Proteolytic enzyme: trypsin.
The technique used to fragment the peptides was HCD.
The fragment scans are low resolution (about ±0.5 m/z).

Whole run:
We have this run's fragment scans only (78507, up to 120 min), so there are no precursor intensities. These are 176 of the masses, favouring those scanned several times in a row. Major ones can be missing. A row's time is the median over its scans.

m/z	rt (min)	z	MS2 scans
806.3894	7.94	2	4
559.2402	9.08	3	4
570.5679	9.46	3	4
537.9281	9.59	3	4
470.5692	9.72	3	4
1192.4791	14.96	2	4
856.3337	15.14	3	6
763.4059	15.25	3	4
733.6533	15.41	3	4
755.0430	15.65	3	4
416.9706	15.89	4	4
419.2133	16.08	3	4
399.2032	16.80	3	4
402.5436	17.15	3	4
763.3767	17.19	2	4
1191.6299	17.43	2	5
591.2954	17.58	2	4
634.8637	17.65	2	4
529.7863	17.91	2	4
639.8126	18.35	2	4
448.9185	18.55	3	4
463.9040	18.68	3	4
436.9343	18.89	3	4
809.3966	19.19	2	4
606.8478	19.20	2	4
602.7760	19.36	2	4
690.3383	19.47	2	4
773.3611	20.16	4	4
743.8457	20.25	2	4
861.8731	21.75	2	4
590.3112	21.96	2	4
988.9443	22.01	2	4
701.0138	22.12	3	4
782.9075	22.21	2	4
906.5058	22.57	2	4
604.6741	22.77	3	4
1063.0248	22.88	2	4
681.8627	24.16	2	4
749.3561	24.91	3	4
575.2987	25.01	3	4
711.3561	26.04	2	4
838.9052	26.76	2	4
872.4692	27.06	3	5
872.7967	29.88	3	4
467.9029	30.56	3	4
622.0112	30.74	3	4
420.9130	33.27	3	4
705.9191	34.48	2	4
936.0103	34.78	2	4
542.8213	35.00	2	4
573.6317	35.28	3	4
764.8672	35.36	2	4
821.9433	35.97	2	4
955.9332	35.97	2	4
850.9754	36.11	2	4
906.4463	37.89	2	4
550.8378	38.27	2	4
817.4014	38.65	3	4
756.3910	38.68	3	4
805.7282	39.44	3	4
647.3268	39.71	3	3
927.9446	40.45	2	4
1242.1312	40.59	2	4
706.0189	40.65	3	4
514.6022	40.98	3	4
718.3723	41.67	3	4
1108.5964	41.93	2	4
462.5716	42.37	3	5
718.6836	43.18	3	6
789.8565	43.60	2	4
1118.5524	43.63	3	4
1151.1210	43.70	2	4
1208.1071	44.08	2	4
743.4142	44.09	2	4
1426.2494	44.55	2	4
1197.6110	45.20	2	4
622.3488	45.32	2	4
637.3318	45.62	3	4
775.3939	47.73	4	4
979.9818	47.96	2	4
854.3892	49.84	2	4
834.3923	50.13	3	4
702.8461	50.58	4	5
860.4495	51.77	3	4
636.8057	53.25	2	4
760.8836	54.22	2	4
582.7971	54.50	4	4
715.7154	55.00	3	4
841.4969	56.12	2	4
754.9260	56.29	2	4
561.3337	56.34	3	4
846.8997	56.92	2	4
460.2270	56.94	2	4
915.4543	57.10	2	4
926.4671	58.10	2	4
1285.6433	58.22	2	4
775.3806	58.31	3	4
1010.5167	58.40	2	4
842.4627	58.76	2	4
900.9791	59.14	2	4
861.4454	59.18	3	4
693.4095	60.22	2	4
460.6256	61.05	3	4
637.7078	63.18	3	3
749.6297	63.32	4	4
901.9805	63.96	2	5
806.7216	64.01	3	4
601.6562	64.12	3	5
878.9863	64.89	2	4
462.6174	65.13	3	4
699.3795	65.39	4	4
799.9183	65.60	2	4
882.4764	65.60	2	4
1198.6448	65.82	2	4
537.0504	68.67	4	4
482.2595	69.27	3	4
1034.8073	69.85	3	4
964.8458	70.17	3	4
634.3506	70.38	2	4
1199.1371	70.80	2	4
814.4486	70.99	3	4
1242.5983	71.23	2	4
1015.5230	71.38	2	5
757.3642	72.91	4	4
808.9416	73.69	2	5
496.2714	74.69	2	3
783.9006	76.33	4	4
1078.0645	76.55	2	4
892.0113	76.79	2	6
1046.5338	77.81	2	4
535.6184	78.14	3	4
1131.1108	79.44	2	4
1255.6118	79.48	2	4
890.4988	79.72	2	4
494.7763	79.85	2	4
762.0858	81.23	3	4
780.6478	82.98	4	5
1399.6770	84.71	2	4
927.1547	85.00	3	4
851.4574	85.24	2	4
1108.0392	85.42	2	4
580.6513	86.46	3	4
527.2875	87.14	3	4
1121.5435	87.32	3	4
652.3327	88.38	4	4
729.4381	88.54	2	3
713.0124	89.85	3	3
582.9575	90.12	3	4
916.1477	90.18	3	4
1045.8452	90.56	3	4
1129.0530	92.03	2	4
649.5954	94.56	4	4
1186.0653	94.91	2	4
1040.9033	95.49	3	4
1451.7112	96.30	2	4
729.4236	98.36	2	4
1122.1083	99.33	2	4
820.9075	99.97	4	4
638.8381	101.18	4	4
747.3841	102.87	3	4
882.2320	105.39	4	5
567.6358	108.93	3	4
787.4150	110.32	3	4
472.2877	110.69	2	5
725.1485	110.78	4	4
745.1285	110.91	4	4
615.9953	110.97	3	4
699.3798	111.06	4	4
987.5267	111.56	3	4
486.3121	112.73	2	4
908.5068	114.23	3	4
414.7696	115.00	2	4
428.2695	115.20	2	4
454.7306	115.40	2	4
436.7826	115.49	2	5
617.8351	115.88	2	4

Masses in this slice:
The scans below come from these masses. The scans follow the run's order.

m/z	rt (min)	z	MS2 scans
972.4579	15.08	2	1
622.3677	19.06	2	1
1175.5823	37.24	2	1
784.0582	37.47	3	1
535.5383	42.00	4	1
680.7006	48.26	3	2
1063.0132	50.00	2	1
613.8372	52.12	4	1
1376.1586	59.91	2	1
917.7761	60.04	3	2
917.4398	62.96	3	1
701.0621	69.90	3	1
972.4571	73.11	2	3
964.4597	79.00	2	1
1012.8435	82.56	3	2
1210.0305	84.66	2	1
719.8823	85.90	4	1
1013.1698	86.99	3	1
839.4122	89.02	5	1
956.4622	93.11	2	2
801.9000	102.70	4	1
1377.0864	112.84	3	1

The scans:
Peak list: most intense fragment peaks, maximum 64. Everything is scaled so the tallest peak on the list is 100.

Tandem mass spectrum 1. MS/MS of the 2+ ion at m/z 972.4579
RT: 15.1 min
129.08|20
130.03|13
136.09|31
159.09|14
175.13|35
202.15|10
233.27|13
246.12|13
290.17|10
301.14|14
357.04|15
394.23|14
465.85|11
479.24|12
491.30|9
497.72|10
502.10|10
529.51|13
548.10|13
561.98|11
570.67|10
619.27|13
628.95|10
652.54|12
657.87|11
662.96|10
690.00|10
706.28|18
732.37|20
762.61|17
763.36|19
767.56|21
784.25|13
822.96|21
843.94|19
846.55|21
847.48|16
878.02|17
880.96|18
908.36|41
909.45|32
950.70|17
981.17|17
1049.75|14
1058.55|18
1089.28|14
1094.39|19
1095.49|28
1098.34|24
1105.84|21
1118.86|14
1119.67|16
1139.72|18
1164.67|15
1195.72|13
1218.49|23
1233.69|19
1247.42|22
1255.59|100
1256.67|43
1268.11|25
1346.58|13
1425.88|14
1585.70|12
Best candidate: [Gln->pyro-Glu]-QQATWKEKDGAVEAEDR
Confidence: 99%
Fragment assignments: 175.13 y1; 1098.34 b9; 1218.49 y11; 846.55 y8; 1089.28 y10; 159.09 W immonium; 394.23 b4-H2O; 619.27 y5; 1346.58 y12; 290.17 y2

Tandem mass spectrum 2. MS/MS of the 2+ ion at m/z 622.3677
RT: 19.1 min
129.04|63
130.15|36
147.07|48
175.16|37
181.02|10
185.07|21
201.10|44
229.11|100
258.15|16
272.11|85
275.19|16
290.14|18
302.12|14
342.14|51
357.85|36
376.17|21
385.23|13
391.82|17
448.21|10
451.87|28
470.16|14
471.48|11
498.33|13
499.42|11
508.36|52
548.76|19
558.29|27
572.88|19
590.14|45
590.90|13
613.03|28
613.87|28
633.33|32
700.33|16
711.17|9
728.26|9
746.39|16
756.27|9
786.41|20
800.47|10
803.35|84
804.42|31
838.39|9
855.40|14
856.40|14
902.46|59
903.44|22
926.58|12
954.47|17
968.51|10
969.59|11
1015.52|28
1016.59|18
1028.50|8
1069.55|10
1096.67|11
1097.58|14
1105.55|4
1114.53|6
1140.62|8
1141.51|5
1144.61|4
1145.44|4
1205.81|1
Best candidate: VEIVGIKETQK
Confidence: 99%
Fragment assignments: 229.11 b2; 803.35 y7; 129.04 y1-H2O; 902.46 y8; 508.36 y9^2; 342.14 b3; 147.07 y1; 201.10 a2; 633.33 y5; 804.42 y7+i; 1015.52 y9; 451.87 y8^2; 903.44 y8+i; 376.17 y3; 786.41 y7-NH3; 572.88 y10^2; 1016.59 y9+i; 275.19 y2; 746.39 y6; 258.15 y2-NH3; 1097.58 b10; 498.33 b5; 969.59 b9; 1069.55 a10; 1144.61 y10

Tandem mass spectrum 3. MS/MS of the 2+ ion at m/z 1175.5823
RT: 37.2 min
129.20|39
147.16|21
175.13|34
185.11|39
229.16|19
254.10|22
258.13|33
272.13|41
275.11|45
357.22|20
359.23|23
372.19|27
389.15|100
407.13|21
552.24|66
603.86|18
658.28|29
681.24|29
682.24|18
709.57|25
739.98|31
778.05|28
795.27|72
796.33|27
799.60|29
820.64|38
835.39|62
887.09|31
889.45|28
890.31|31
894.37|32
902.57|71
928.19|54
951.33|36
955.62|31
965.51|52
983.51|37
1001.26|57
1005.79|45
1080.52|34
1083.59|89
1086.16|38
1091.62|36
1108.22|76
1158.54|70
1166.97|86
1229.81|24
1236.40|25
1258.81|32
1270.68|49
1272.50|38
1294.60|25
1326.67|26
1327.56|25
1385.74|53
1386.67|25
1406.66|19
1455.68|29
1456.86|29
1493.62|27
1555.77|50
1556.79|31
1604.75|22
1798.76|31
Best candidate: AISLSGEAQSGRIDAVNEYNQK
Confidence: 99%
Fragment assignments: 389.15 y3; 1083.59 y20^2; 795.27 y6; 552.24 y4; 835.39 b17^2; 1385.74 b14; 965.51 y8; 1555.77 b16; 1270.68 b13; 275.11 y2; 272.13 b3; 185.11 b2; 983.51 y18^2 or b11-H2O; 1080.52 y9; 258.13 y2-NH3; 894.37 y7; 1556.79 b16+i; 1798.76 b18; 1456.86 b15; 658.28 b7; 681.24 y5; 796.33 y6+i; 1493.62 y13; 372.19 y3-NH3; 1386.67 b14+i; 1604.75 y14-NH3; 254.10 b3-H2O; 147.16 y1; 357.22 a4; 1406.66 y12

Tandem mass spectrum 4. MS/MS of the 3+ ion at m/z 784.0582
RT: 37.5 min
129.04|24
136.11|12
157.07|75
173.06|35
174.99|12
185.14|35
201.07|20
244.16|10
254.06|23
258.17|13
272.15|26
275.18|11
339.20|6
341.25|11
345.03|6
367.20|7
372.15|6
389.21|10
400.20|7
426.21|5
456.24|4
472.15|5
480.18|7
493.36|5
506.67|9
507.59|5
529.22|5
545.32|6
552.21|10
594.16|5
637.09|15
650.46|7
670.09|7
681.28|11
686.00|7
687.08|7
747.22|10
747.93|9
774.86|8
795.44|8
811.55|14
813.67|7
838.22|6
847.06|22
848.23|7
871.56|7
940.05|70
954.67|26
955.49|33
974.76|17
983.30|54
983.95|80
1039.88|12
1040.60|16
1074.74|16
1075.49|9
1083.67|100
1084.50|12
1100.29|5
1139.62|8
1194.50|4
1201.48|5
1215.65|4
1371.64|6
Same neutral mass as scan 3, in a different charge state and at about the same time. Shared peaks include that scan's b2, b3, y2, y3, y4, y5, y6 and y20^2.
Best candidate: AISLSGEAQSGRIDAVNEYNQK
Confidence: 99%
Fragment assignments: 1083.67 y20^2; 983.95 y18^2; 157.07 a2; 940.05 y17^2; 185.14 b2; 272.15 b3; 129.04 y1-H2O; 254.06 b3-H2O; 847.06 y15^2; 1074.74 y20-H2O^2; 811.55 y14^2; 258.17 y2-NH3; 1039.88 y19^2; 136.11 Y immonium; 275.18 y2; 341.25 y5^2; 681.28 y5; 747.22 y13^2; 552.21 y4; 389.21 y3; 244.16 a3; 795.44 y6; 1139.62 b12-H2O; 367.20 b4-H2O; 372.15 y3-NH3; 529.22 b6; 472.15 b5

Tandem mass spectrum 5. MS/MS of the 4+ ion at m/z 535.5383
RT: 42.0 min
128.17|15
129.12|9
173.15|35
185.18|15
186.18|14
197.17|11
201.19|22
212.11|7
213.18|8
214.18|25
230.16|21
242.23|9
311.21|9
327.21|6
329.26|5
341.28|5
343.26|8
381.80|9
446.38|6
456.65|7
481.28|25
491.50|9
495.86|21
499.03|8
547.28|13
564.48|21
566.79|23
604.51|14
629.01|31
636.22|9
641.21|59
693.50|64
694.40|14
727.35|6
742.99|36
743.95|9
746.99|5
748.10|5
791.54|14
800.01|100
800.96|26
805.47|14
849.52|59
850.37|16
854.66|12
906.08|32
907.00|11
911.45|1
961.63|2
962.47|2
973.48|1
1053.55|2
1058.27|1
Best candidate: VTQLVNVEEHVEGFRQVR
Confidence: 99%
Fragment assignments: 800.01 y13^2; 693.50 y11^2; 849.52 y14^2; 742.99 y12^2; 173.15 a2; 906.08 y15^2; 629.01 y10^2; 201.19 b2; 495.86 y12^3 or y8^2; 564.48 y9^2; 791.54 b14^2; 604.51 y15^3; 311.21 b3-H2O; 381.80 y6^2; 446.38 y7^2; 329.26 b3

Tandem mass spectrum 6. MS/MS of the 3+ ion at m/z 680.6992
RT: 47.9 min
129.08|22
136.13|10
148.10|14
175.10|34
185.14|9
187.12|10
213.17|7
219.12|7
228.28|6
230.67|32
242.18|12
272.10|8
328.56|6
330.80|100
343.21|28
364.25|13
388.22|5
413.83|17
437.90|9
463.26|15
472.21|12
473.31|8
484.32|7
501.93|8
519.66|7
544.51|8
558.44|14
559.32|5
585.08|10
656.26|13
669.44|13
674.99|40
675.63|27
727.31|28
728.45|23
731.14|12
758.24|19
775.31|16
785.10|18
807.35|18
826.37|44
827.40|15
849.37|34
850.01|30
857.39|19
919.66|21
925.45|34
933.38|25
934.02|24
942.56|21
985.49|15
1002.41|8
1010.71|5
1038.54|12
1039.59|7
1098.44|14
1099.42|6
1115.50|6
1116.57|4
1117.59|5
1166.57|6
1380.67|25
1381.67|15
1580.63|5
Best candidate: unidentified

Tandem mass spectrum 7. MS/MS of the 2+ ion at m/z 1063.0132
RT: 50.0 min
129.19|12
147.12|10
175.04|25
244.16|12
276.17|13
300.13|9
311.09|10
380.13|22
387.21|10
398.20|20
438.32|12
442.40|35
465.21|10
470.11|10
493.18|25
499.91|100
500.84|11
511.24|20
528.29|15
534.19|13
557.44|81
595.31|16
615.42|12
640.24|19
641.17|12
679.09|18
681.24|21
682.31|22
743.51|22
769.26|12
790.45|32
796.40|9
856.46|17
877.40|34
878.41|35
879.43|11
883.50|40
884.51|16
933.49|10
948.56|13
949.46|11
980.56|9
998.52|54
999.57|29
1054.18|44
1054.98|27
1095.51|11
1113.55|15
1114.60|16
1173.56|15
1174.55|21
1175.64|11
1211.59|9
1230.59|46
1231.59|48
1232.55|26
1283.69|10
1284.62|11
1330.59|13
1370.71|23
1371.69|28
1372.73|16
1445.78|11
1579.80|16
Best candidate: ESTSFQDVGPQAPVGSVYQ[Deamidated]K
Confidence: 80%
Next best: ESTSFQDVGPQ[Deamidated]APVGSVYQK - 5%
The site of the modification is ambiguous.
Fragment assignments (top candidate): 998.52 y19^2; 1231.59 y12; 1054.18 prec-H2O^2; 878.41 y8; 877.40 b8-NH3; 1232.55 y12+i; 682.31 y6; 1174.55 y11; 534.19 b5-H2O; 276.17 y2; 1330.59 y13; 129.19 y1-H2O; 879.43 y8+i; 1445.78 y14; 1175.64 y11+i; 387.21 b4-H2O; 933.49 b9-H2O; 147.12 y1; 300.13 b3-H2O

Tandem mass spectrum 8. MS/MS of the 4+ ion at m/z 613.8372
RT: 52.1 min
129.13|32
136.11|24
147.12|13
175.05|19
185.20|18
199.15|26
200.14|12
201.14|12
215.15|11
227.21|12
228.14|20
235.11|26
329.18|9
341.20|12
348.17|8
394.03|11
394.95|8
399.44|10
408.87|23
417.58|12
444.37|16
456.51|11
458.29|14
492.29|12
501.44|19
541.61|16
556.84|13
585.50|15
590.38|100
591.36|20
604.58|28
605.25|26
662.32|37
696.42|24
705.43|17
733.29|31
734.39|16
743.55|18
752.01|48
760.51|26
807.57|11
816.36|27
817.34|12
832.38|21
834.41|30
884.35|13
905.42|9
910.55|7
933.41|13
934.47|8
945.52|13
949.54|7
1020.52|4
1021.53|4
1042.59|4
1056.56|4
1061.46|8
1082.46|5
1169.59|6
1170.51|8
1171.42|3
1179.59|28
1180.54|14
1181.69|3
Best candidate: RGDYLGATVQVIPHITN[Deamidated]AIKER
Confidence: 85%
Fragment assignments: 590.38 y10^2; 662.32 b6; 129.13 a1; 733.29 b7; 834.41 b8; 1179.59 y10; 816.36 b8-H2O; 605.25 b5; 760.51 y13^2; 696.42 y12^2; 136.11 Y immonium; 832.38 y7; 175.05 y1; 734.39 b7+i; 1180.54 y10+i; 933.41 b9; 945.52 y8; 492.29 b4; 417.58 b8^2; 329.18 b3; 905.42 a9; 934.47 b9+i; 1061.46 b10; 1082.46 y9

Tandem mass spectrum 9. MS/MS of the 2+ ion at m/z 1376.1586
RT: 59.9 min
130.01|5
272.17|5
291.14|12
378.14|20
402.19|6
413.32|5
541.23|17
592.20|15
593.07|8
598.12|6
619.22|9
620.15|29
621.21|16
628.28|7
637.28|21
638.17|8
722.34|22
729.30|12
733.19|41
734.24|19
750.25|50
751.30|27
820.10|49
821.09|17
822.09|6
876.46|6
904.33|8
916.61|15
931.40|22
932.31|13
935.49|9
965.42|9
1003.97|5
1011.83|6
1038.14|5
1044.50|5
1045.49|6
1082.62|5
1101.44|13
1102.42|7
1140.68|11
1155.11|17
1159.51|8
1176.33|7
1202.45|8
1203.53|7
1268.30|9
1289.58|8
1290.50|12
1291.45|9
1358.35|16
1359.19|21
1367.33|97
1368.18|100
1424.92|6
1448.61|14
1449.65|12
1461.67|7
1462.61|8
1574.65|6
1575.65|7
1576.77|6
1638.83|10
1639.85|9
Best candidate: QAQ[Deamidated]DGHLPTLDLTASTGISDTSYSGSK
Confidence: 55%
Next best: QAQDGHLPTLDLTASTGISDTSYSGSK selected as M+1 - 15%
Fragment assignments (top candidate): 1367.33 prec-H2O^2; 733.19 b7-H2O; 620.15 b6-H2O; 751.30 b7; 931.40 y9 or b9-H2O; 722.34 y15-H2O^2; 378.14 y4; 541.23 y5; 1101.44 y11; 729.30 y7; 291.14 y3; 1290.50 b12; 1291.45 b12+i; 638.17 b6; 1202.45 y12; 1462.61 b14; 1159.51 b11-H2O; 1289.58 y13; 628.28 y6; 1203.53 y12+i; 1575.65 y16+i; 1461.67 y15; 1102.42 y11+i; 1574.65 y16; 1045.49 b10-NH3; 130.01 y1-NH3

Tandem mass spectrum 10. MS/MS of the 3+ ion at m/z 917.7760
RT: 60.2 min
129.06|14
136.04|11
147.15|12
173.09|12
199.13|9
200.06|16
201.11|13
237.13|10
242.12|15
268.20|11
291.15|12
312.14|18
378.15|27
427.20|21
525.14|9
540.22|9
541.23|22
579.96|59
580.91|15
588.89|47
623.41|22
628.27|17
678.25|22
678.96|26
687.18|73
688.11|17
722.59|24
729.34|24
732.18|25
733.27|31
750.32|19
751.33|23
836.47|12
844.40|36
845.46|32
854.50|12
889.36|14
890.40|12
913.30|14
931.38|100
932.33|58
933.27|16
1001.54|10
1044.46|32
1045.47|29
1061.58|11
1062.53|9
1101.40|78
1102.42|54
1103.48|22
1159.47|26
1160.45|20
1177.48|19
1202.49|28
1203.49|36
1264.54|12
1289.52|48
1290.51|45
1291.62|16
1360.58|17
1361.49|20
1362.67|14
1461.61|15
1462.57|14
Best candidate: QAQ[Deamidated]DGHLPTLDLTASTGISDTSYSGSK
Confidence: 80%
Fragment assignments: 931.38 y9; 1101.40 y11; 932.33 y9+i; 1102.42 y11+i; 1289.52 y13; 844.40 y8; 1044.46 y10; 733.27 b7-H2O; 1202.49 y12; 378.15 y4; 1159.47 b11-H2O; 732.18 b14^2; 729.34 y7; 751.33 b7; 541.23 y5; 427.20 b4-NH3; 1177.48 b11; 312.14 b3-NH3; 628.27 y6; 1360.58 y14; 200.06 b2; 1461.61 y15; 129.06 y1-H2O; 1462.57 y15+i; 913.30 y9-H2O; 291.15 y3; 147.15 y1; 836.47 y17-H2O^2; 854.50 b17^2; 136.04 Y immonium

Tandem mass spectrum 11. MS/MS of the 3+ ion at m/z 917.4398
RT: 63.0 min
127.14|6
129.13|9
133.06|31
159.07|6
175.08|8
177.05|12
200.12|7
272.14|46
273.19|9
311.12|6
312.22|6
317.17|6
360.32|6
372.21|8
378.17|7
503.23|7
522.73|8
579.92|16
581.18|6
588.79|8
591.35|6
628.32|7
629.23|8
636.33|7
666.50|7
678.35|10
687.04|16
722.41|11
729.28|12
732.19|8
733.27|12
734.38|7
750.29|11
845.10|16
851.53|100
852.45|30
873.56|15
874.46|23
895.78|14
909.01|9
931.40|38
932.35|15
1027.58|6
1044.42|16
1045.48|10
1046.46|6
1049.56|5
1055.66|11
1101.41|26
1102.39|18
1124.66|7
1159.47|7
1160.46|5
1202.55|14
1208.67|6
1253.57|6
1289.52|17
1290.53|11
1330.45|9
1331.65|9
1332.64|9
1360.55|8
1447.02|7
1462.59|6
Best candidate: QAQDGHLPTLDLTASTGISDTSYSGSK
Confidence: 99%
Fragment assignments: 851.53 y25^3; 931.40 y9; 1101.41 y11; 1102.39 y11+i; 1289.52 y13 or b12; 687.04 b13-H2O^2; 1044.42 y10; 932.35 y9+i; 1202.55 y12; 729.28 y7; 733.27 b7-NH3; 722.41 b14-H2O^2 or y15-H2O^2; 750.29 b7; 1045.48 y10+i; 129.13 y1-H2O; 1360.55 y14; 588.79 b11^2; 522.73 y10^2; 732.19 b7-H2O; 378.17 y4; 628.32 y6; 1159.47 b11-NH3; 200.12 b2; 734.38 b7-NH3+i; 311.12 b3-NH3; 1160.46 b11-NH3+i

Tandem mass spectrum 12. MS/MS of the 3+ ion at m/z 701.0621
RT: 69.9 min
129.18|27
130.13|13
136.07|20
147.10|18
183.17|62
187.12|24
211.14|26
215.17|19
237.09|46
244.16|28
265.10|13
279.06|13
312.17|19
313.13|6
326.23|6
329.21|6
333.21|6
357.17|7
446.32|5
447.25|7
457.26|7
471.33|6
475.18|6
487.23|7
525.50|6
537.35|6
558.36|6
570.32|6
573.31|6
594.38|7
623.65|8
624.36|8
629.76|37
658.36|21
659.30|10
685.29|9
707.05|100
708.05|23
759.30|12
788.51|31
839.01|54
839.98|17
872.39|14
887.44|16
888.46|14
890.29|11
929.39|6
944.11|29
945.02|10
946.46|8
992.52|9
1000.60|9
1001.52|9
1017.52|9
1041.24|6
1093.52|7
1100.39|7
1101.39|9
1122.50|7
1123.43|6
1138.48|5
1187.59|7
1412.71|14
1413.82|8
Best candidate: LTPITYPQGLAMAKEIGAVK
Confidence: 99%
Fragment assignments: 707.05 y14^2; 839.01 y16^2; 629.76 y18^3; 788.51 y15^2; 944.11 y18^2; 244.16 y5^2; 129.18 y1-H2O; 187.12 a2; 658.36 y13^2; 136.07 Y immonium; 215.17 b2; 312.17 b3; 147.10 y1; 1412.71 y14; 1000.60 y10-NH3; 1017.52 y10; 946.46 y9; 1413.82 y14+i; 594.38 y12^2; 1187.59 y12; 487.23 y5; 357.17 y4-NH3; 929.39 y9-NH3

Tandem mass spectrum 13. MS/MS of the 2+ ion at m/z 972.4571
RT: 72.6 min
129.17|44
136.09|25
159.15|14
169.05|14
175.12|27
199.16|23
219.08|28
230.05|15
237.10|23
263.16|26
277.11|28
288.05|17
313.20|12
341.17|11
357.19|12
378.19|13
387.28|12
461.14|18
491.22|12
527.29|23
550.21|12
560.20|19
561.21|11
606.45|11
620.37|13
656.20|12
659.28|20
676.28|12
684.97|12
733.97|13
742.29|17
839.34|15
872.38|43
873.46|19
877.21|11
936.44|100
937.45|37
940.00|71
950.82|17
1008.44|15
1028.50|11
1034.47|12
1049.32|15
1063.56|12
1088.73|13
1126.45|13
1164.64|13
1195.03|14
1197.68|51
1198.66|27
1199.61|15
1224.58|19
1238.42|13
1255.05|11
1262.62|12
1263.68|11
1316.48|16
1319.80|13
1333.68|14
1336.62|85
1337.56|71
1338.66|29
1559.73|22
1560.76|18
Best candidate: M[Oxidation]ASVSSGMQLPPGFKM[Oxidation]PF
Confidence: 90%
Fragment assignments: 936.44 y8; 937.45 y8+i; 219.08 b2; 263.16 y2; 288.05 b3-H2O; 742.29 y6; 839.34 y7; 1008.44 b10; 1049.32 y9; 387.28 b4-H2O

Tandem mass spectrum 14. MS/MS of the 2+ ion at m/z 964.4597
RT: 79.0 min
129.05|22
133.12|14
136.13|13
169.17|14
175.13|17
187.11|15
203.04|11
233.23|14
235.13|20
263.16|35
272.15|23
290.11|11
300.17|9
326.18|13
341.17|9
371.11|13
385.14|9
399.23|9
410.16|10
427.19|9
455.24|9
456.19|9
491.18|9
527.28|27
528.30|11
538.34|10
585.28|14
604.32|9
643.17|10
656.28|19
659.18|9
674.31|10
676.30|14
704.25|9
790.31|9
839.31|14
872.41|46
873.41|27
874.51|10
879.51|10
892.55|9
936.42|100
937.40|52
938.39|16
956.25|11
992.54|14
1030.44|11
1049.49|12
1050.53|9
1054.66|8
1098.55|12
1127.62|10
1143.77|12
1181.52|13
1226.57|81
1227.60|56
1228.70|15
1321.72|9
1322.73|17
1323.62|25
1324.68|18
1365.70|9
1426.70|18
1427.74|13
Relative to scan 13, the neutral mass is about 15.99 Da lighter. Recurring here: that scan's y2, y7, y8 and y9. Shifted by that mass: scan 13's b2 to 203.04, b10 to 992.54.
Best candidate: MASVSSGMQLPPGFKM[Oxidation]PF
Confidence: 99%
Fragment assignments: 936.42 y8; 1226.57 b13-NH3; 1227.60 b13-NH3+i; 937.40 y8+i; 263.16 y2; 272.15 b3-H2O; 175.13 a2; 839.31 y7; 992.54 b10; 371.11 b4-H2O; 1049.49 y9; 203.04 b2; 290.11 b3; 410.16 y3; 538.34 y4; 879.51 b9; 1365.70 y12; 1050.53 y9+i

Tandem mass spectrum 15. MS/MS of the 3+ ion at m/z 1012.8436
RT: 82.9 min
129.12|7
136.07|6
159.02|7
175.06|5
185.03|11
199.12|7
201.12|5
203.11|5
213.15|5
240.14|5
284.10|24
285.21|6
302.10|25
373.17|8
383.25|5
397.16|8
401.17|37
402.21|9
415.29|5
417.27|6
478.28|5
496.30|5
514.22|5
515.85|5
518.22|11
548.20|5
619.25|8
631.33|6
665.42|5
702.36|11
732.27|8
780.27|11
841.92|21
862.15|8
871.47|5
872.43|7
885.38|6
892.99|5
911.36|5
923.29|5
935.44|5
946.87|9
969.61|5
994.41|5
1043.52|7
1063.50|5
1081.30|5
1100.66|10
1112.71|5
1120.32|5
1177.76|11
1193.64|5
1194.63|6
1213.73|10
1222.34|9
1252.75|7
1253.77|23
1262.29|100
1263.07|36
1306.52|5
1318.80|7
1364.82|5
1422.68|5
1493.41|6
Best candidate: TTVVIPPQNDIDLHANDMNFVAIAENGK
Confidence: 99%
Fragment assignments: 1262.29 y23^2; 401.17 b4; 302.10 b3; 284.10 b3-H2O; 841.92 y23^3; 185.03 b2-H2O; 702.36 y7; 518.22 y5; 1213.73 y22^2; 402.21 b4+i; 373.17 a4; 129.12 y1-H2O; 1318.80 y24^2; 872.43 y16^2; 1194.63 b22-H2O^2; 631.33 y6; 1422.68 y13; 1193.64 y11; 383.25 b4-H2O; 514.22 b5; 203.11 b2; 496.30 b5-H2O; 175.06 a2

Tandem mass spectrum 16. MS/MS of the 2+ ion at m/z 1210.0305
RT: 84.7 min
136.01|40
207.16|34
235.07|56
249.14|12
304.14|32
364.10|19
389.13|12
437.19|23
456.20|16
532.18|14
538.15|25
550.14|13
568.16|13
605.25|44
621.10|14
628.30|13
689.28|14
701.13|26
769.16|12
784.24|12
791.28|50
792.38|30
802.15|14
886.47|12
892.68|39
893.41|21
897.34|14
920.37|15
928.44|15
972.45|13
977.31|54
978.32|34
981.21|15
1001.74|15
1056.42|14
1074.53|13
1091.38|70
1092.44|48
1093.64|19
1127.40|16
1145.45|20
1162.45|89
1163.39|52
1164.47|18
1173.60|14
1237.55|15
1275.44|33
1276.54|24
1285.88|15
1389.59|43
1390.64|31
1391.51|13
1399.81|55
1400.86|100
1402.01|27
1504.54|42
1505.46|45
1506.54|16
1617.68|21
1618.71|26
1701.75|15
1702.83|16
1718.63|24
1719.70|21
Best candidate: YAMGDYTLDNLANGEWREATE
Confidence: 99%
Fragment assignments: 1162.45 y10; 1091.38 y9; 235.07 b2; 977.31 y8; 1163.39 y10+i; 791.28 y6; 1092.44 y9+i; 1505.46 y13+i; 605.25 y5; 1389.59 y12; 1504.54 y13; 978.32 y8+i; 207.16 a2; 1275.44 y11; 1390.64 y12+i; 792.38 y6+i; 701.13 b6; 1618.71 y14+i; 538.15 b5; 1718.63 y15; 1276.54 y11+i; 1719.70 y15+i; 1617.68 y14; 1145.45 y10-NH3; 1702.83 y15-NH3+i; 1127.40 b10-NH3; 1701.75 y15-NH3; 920.37 y7; 897.34 b8-H2O; 802.15 b7; 249.14 y2; 784.24 b7-H2O

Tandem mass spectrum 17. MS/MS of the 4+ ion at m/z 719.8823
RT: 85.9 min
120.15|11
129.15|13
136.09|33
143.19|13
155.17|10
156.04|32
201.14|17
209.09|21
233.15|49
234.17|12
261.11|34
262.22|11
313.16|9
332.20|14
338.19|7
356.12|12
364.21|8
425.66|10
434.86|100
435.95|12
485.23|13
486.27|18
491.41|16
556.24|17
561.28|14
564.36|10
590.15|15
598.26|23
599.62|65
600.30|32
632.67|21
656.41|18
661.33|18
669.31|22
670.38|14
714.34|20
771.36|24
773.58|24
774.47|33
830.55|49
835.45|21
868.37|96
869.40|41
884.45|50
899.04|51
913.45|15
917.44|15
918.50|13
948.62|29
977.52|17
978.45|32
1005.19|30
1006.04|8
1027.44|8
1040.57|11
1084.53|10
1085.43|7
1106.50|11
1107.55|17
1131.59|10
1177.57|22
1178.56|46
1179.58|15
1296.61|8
Best candidate: HAEFLAQDDGVIHLLHVLPGSASLSLH
Confidence: 99%
Fragment assignments: 434.86 y9^2; 868.37 y9; 599.62 b16^3; 899.04 b16^2; 830.55 b15^2; 869.40 y9+i; 156.04 y1; 1005.19 b18^2; 948.62 b17^2; 771.36 y8; 598.26 b5; 669.31 b6; 209.09 b2; 632.67 b17^3; 714.34 y7; 556.24 y5; 491.41 y10^2; 485.23 b4; 356.12 y3; 120.15 F immonium; 1040.57 y20^2; 1084.53 b10; 1027.44 b9; 1296.61 b12; 1085.43 b10+i

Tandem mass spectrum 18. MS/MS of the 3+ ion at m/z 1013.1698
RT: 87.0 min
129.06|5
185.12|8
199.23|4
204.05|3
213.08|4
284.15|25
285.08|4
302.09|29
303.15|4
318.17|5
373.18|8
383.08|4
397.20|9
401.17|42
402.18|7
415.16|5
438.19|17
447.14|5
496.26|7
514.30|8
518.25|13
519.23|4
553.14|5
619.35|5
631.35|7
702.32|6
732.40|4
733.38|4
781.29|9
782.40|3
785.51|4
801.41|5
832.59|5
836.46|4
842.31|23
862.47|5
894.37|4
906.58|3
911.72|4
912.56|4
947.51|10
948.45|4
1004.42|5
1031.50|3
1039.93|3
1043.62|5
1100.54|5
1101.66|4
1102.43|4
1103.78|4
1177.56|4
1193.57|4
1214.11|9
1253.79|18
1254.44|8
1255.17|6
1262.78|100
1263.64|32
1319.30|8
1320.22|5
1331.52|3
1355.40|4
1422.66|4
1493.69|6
Relative to scan 15, this peptide measures about 0.98 Da heavier. The peaks in common include scan 15's y5, y6, y7, y11, y13, y22^2, y23^2 and y23^3.
Best candidate: TTVVIPPQN[Deamidated]DIDLHANDMNFVAIAENGK
Confidence: 85%
Next best: TTVVIPPQ[Deamidated]NDIDLHANDMNFVAIAENGK - 5%
The site of the modification is ambiguous.
Fragment assignments (top candidate): 1262.78 y23^2; 401.17 b4; 302.09 b3; 284.15 b3-H2O; 842.31 y23^3; 1253.79 y23-H2O^2; 518.25 y5; 1214.11 y22^2; 373.18 a4; 514.30 b5; 1319.30 y24^2; 185.12 b2-H2O; 496.26 b5-H2O; 402.18 b4+i; 631.35 y6; 702.32 y7; 1493.69 y14; 318.17 y3; 129.06 y1-H2O; 801.41 y8; 447.14 y4; 1193.57 y11; 1422.66 y13; 836.46 b8; 519.23 y5+i; 204.05 y2

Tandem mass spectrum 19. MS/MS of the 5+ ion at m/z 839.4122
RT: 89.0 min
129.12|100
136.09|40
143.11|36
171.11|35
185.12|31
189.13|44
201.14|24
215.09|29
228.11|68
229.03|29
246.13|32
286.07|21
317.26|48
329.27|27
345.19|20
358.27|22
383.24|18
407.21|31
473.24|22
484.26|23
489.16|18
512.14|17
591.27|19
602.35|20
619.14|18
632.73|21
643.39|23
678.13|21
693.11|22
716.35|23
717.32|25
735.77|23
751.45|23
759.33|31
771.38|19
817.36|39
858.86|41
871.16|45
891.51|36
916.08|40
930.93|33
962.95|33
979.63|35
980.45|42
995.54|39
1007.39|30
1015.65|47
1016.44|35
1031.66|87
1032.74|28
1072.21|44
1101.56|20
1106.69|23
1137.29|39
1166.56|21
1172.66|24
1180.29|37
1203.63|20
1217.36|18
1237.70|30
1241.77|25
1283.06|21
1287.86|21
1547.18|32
Best candidate: STGVEASIQ[Deamidated]VKPSYGLTDSEIASMIKDSMSYAEQDVKAR
Confidence: 60%
Next best: STGVEASIQVKPSYGLTDSEIASMIKDSMSYAEQDVKAR selected as M+1 - 30%
Deamidation and a 13C precursor both add about 1 Da.
Fragment assignments (top candidate): 1031.66 y28^3; 228.11 y2-H2O or b3-H2O; 1015.65 y18^2; 871.16 y15^2; 189.13 b2; 1072.21 y19^2; 136.09 Y immonium; 916.08 y25^3; 1180.29 y21^2; 171.11 b2-H2O; 1547.18 y28^2; 246.13 y2 or b3; 1237.70 y22^2; 717.32 a8; 716.35 y6; 643.39 b13^2; 473.24 y4; 693.11 y12^2; 1287.86 y23^2; 1166.56 y10; 345.19 b4; 1101.56 b11

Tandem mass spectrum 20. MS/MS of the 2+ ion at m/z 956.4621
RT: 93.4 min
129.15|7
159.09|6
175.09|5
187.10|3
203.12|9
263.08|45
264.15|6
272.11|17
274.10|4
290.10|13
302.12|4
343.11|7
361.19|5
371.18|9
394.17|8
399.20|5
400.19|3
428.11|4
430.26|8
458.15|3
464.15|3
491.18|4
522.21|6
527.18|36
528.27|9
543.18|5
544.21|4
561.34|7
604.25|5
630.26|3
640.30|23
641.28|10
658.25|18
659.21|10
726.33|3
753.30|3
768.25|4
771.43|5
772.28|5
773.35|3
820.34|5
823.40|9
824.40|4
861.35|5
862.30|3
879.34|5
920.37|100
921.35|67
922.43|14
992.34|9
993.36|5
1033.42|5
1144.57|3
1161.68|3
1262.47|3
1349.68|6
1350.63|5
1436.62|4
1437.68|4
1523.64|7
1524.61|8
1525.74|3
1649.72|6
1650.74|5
Against scan 14, the neutral mass is about 16.00 Da lighter. The peaks in common include that scan's b2, b3, b9, b10 and y2. Shifted by that mass: that scan's y3 to 394.17, y4 to 522.21, y7 to 823.40, y8 to 920.37, y9 to 1033.42.
Best candidate: MASVSSGMQLPPGFKMPF
Confidence: 99%
Fragment assignments: 920.37 y8; 921.35 y8+i; 263.08 y2; 272.11 b3-H2O; 290.10 b3; 823.40 y7; 992.34 b10; 371.18 b4-H2O; 203.12 b2; 394.17 y3; 1523.64 y14; 1349.68 y12; 522.21 y4; 1649.72 b16; 1033.42 y9; 993.36 b10+i; 1650.74 b16+i; 1350.63 y12+i; 879.34 b9; 361.19 a4; 861.35 b9-H2O; 175.09 a2; 824.40 y7+i; 1436.62 y13; 458.15 b5-H2O; 1161.68 y10; 1144.57 y10-NH3; 753.30 y14-H2O^2; 726.33 y6

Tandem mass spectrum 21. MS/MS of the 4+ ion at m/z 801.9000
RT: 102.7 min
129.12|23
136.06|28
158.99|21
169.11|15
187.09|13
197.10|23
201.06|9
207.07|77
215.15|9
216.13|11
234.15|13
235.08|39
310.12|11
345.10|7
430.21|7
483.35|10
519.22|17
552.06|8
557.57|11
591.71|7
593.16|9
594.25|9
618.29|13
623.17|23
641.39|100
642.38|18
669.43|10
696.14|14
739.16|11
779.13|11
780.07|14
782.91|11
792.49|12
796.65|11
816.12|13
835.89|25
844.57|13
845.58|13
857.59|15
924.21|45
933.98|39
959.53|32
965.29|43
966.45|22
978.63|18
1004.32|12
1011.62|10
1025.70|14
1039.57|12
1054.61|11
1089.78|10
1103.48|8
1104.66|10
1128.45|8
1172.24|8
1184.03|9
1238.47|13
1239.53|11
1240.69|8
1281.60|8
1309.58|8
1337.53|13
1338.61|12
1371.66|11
Best candidate: SFVDGEWRFNVPVLWDQYPHIVGWEK selected as M+1
Confidence: 90%
Fragment assignments: 207.07 a2; 965.29 y8; 933.98 y15^2; 235.08 b2; 959.53 b8-H2O; 136.06 Y immonium; 835.89 y13^2; 129.12 y1-H2O; 623.17 y15^3; 966.45 y8+i; 158.99 W immonium; 519.22 y4; 1337.53 b11; 618.29 y5; 1238.47 b10; 1338.61 b11+i; 1371.66 y11; 1239.53 b10+i; 669.43 b11^2; 483.35 y8^2; 1128.45 y9; 1309.58 a11

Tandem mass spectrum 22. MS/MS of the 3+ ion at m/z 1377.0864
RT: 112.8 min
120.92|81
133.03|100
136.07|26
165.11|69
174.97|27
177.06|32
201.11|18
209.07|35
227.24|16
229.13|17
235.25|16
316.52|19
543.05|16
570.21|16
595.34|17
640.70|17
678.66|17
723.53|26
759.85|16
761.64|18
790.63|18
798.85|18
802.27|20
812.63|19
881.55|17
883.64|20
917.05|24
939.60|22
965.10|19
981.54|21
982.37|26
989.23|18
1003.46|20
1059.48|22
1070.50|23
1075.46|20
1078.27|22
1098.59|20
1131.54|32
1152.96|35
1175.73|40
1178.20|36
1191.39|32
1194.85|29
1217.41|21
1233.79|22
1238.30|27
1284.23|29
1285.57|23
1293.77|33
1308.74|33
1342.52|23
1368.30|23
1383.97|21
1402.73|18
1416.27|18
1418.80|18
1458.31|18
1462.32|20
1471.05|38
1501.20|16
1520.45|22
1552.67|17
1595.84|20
Best candidate: unassigned

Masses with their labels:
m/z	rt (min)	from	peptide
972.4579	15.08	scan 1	[Gln->pyro-Glu]-QQATWKEKDGAVEAEDR
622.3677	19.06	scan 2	VEIVGIKETQK
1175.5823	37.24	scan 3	AISLSGEAQSGRIDAVNEYNQK
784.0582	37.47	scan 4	AISLSGEAQSGRIDAVNEYNQK
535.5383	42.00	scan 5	VTQLVNVEEHVEGFRQVR
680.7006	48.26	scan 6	unknown
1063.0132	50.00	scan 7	ESTSFQDVGPQAPVGSVYQ[Deamidated]K (site uncertain)
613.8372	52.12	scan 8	RGDYLGATVQVIPHITN[Deamidated]AIKER
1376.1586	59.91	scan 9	QAQ[Deamidated]DGHLPTLDLTASTGISDTSYSGSK (uncertain)
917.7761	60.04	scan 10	QAQ[Deamidated]DGHLPTLDLTASTGISDTSYSGSK (uncertain)
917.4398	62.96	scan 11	QAQDGHLPTLDLTASTGISDTSYSGSK
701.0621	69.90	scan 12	LTPITYPQGLAMAKEIGAVK
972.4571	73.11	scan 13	M[Oxidation]ASVSSGMQLPPGFKM[Oxidation]PF
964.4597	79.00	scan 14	MASVSSGMQLPPGFKM[Oxidation]PF
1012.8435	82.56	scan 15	TTVVIPPQNDIDLHANDMNFVAIAENGK
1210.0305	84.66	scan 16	YAMGDYTLDNLANGEWREATE
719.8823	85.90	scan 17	HAEFLAQDDGVIHLLHVLPGSASLSLH
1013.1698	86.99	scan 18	TTVVIPPQN[Deamidated]DIDLHANDMNFVAIAENGK (site uncertain)
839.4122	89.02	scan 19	STGVEASIQ[Deamidated]VKPSYGLTDSEIASMIKDSMSYAEQDVKAR (uncertain)
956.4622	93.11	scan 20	MASVSSGMQLPPGFKMPF
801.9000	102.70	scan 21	SFVDGEWRFNVPVLWDQYPHIVGWEK selected as M+1
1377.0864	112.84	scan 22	unknown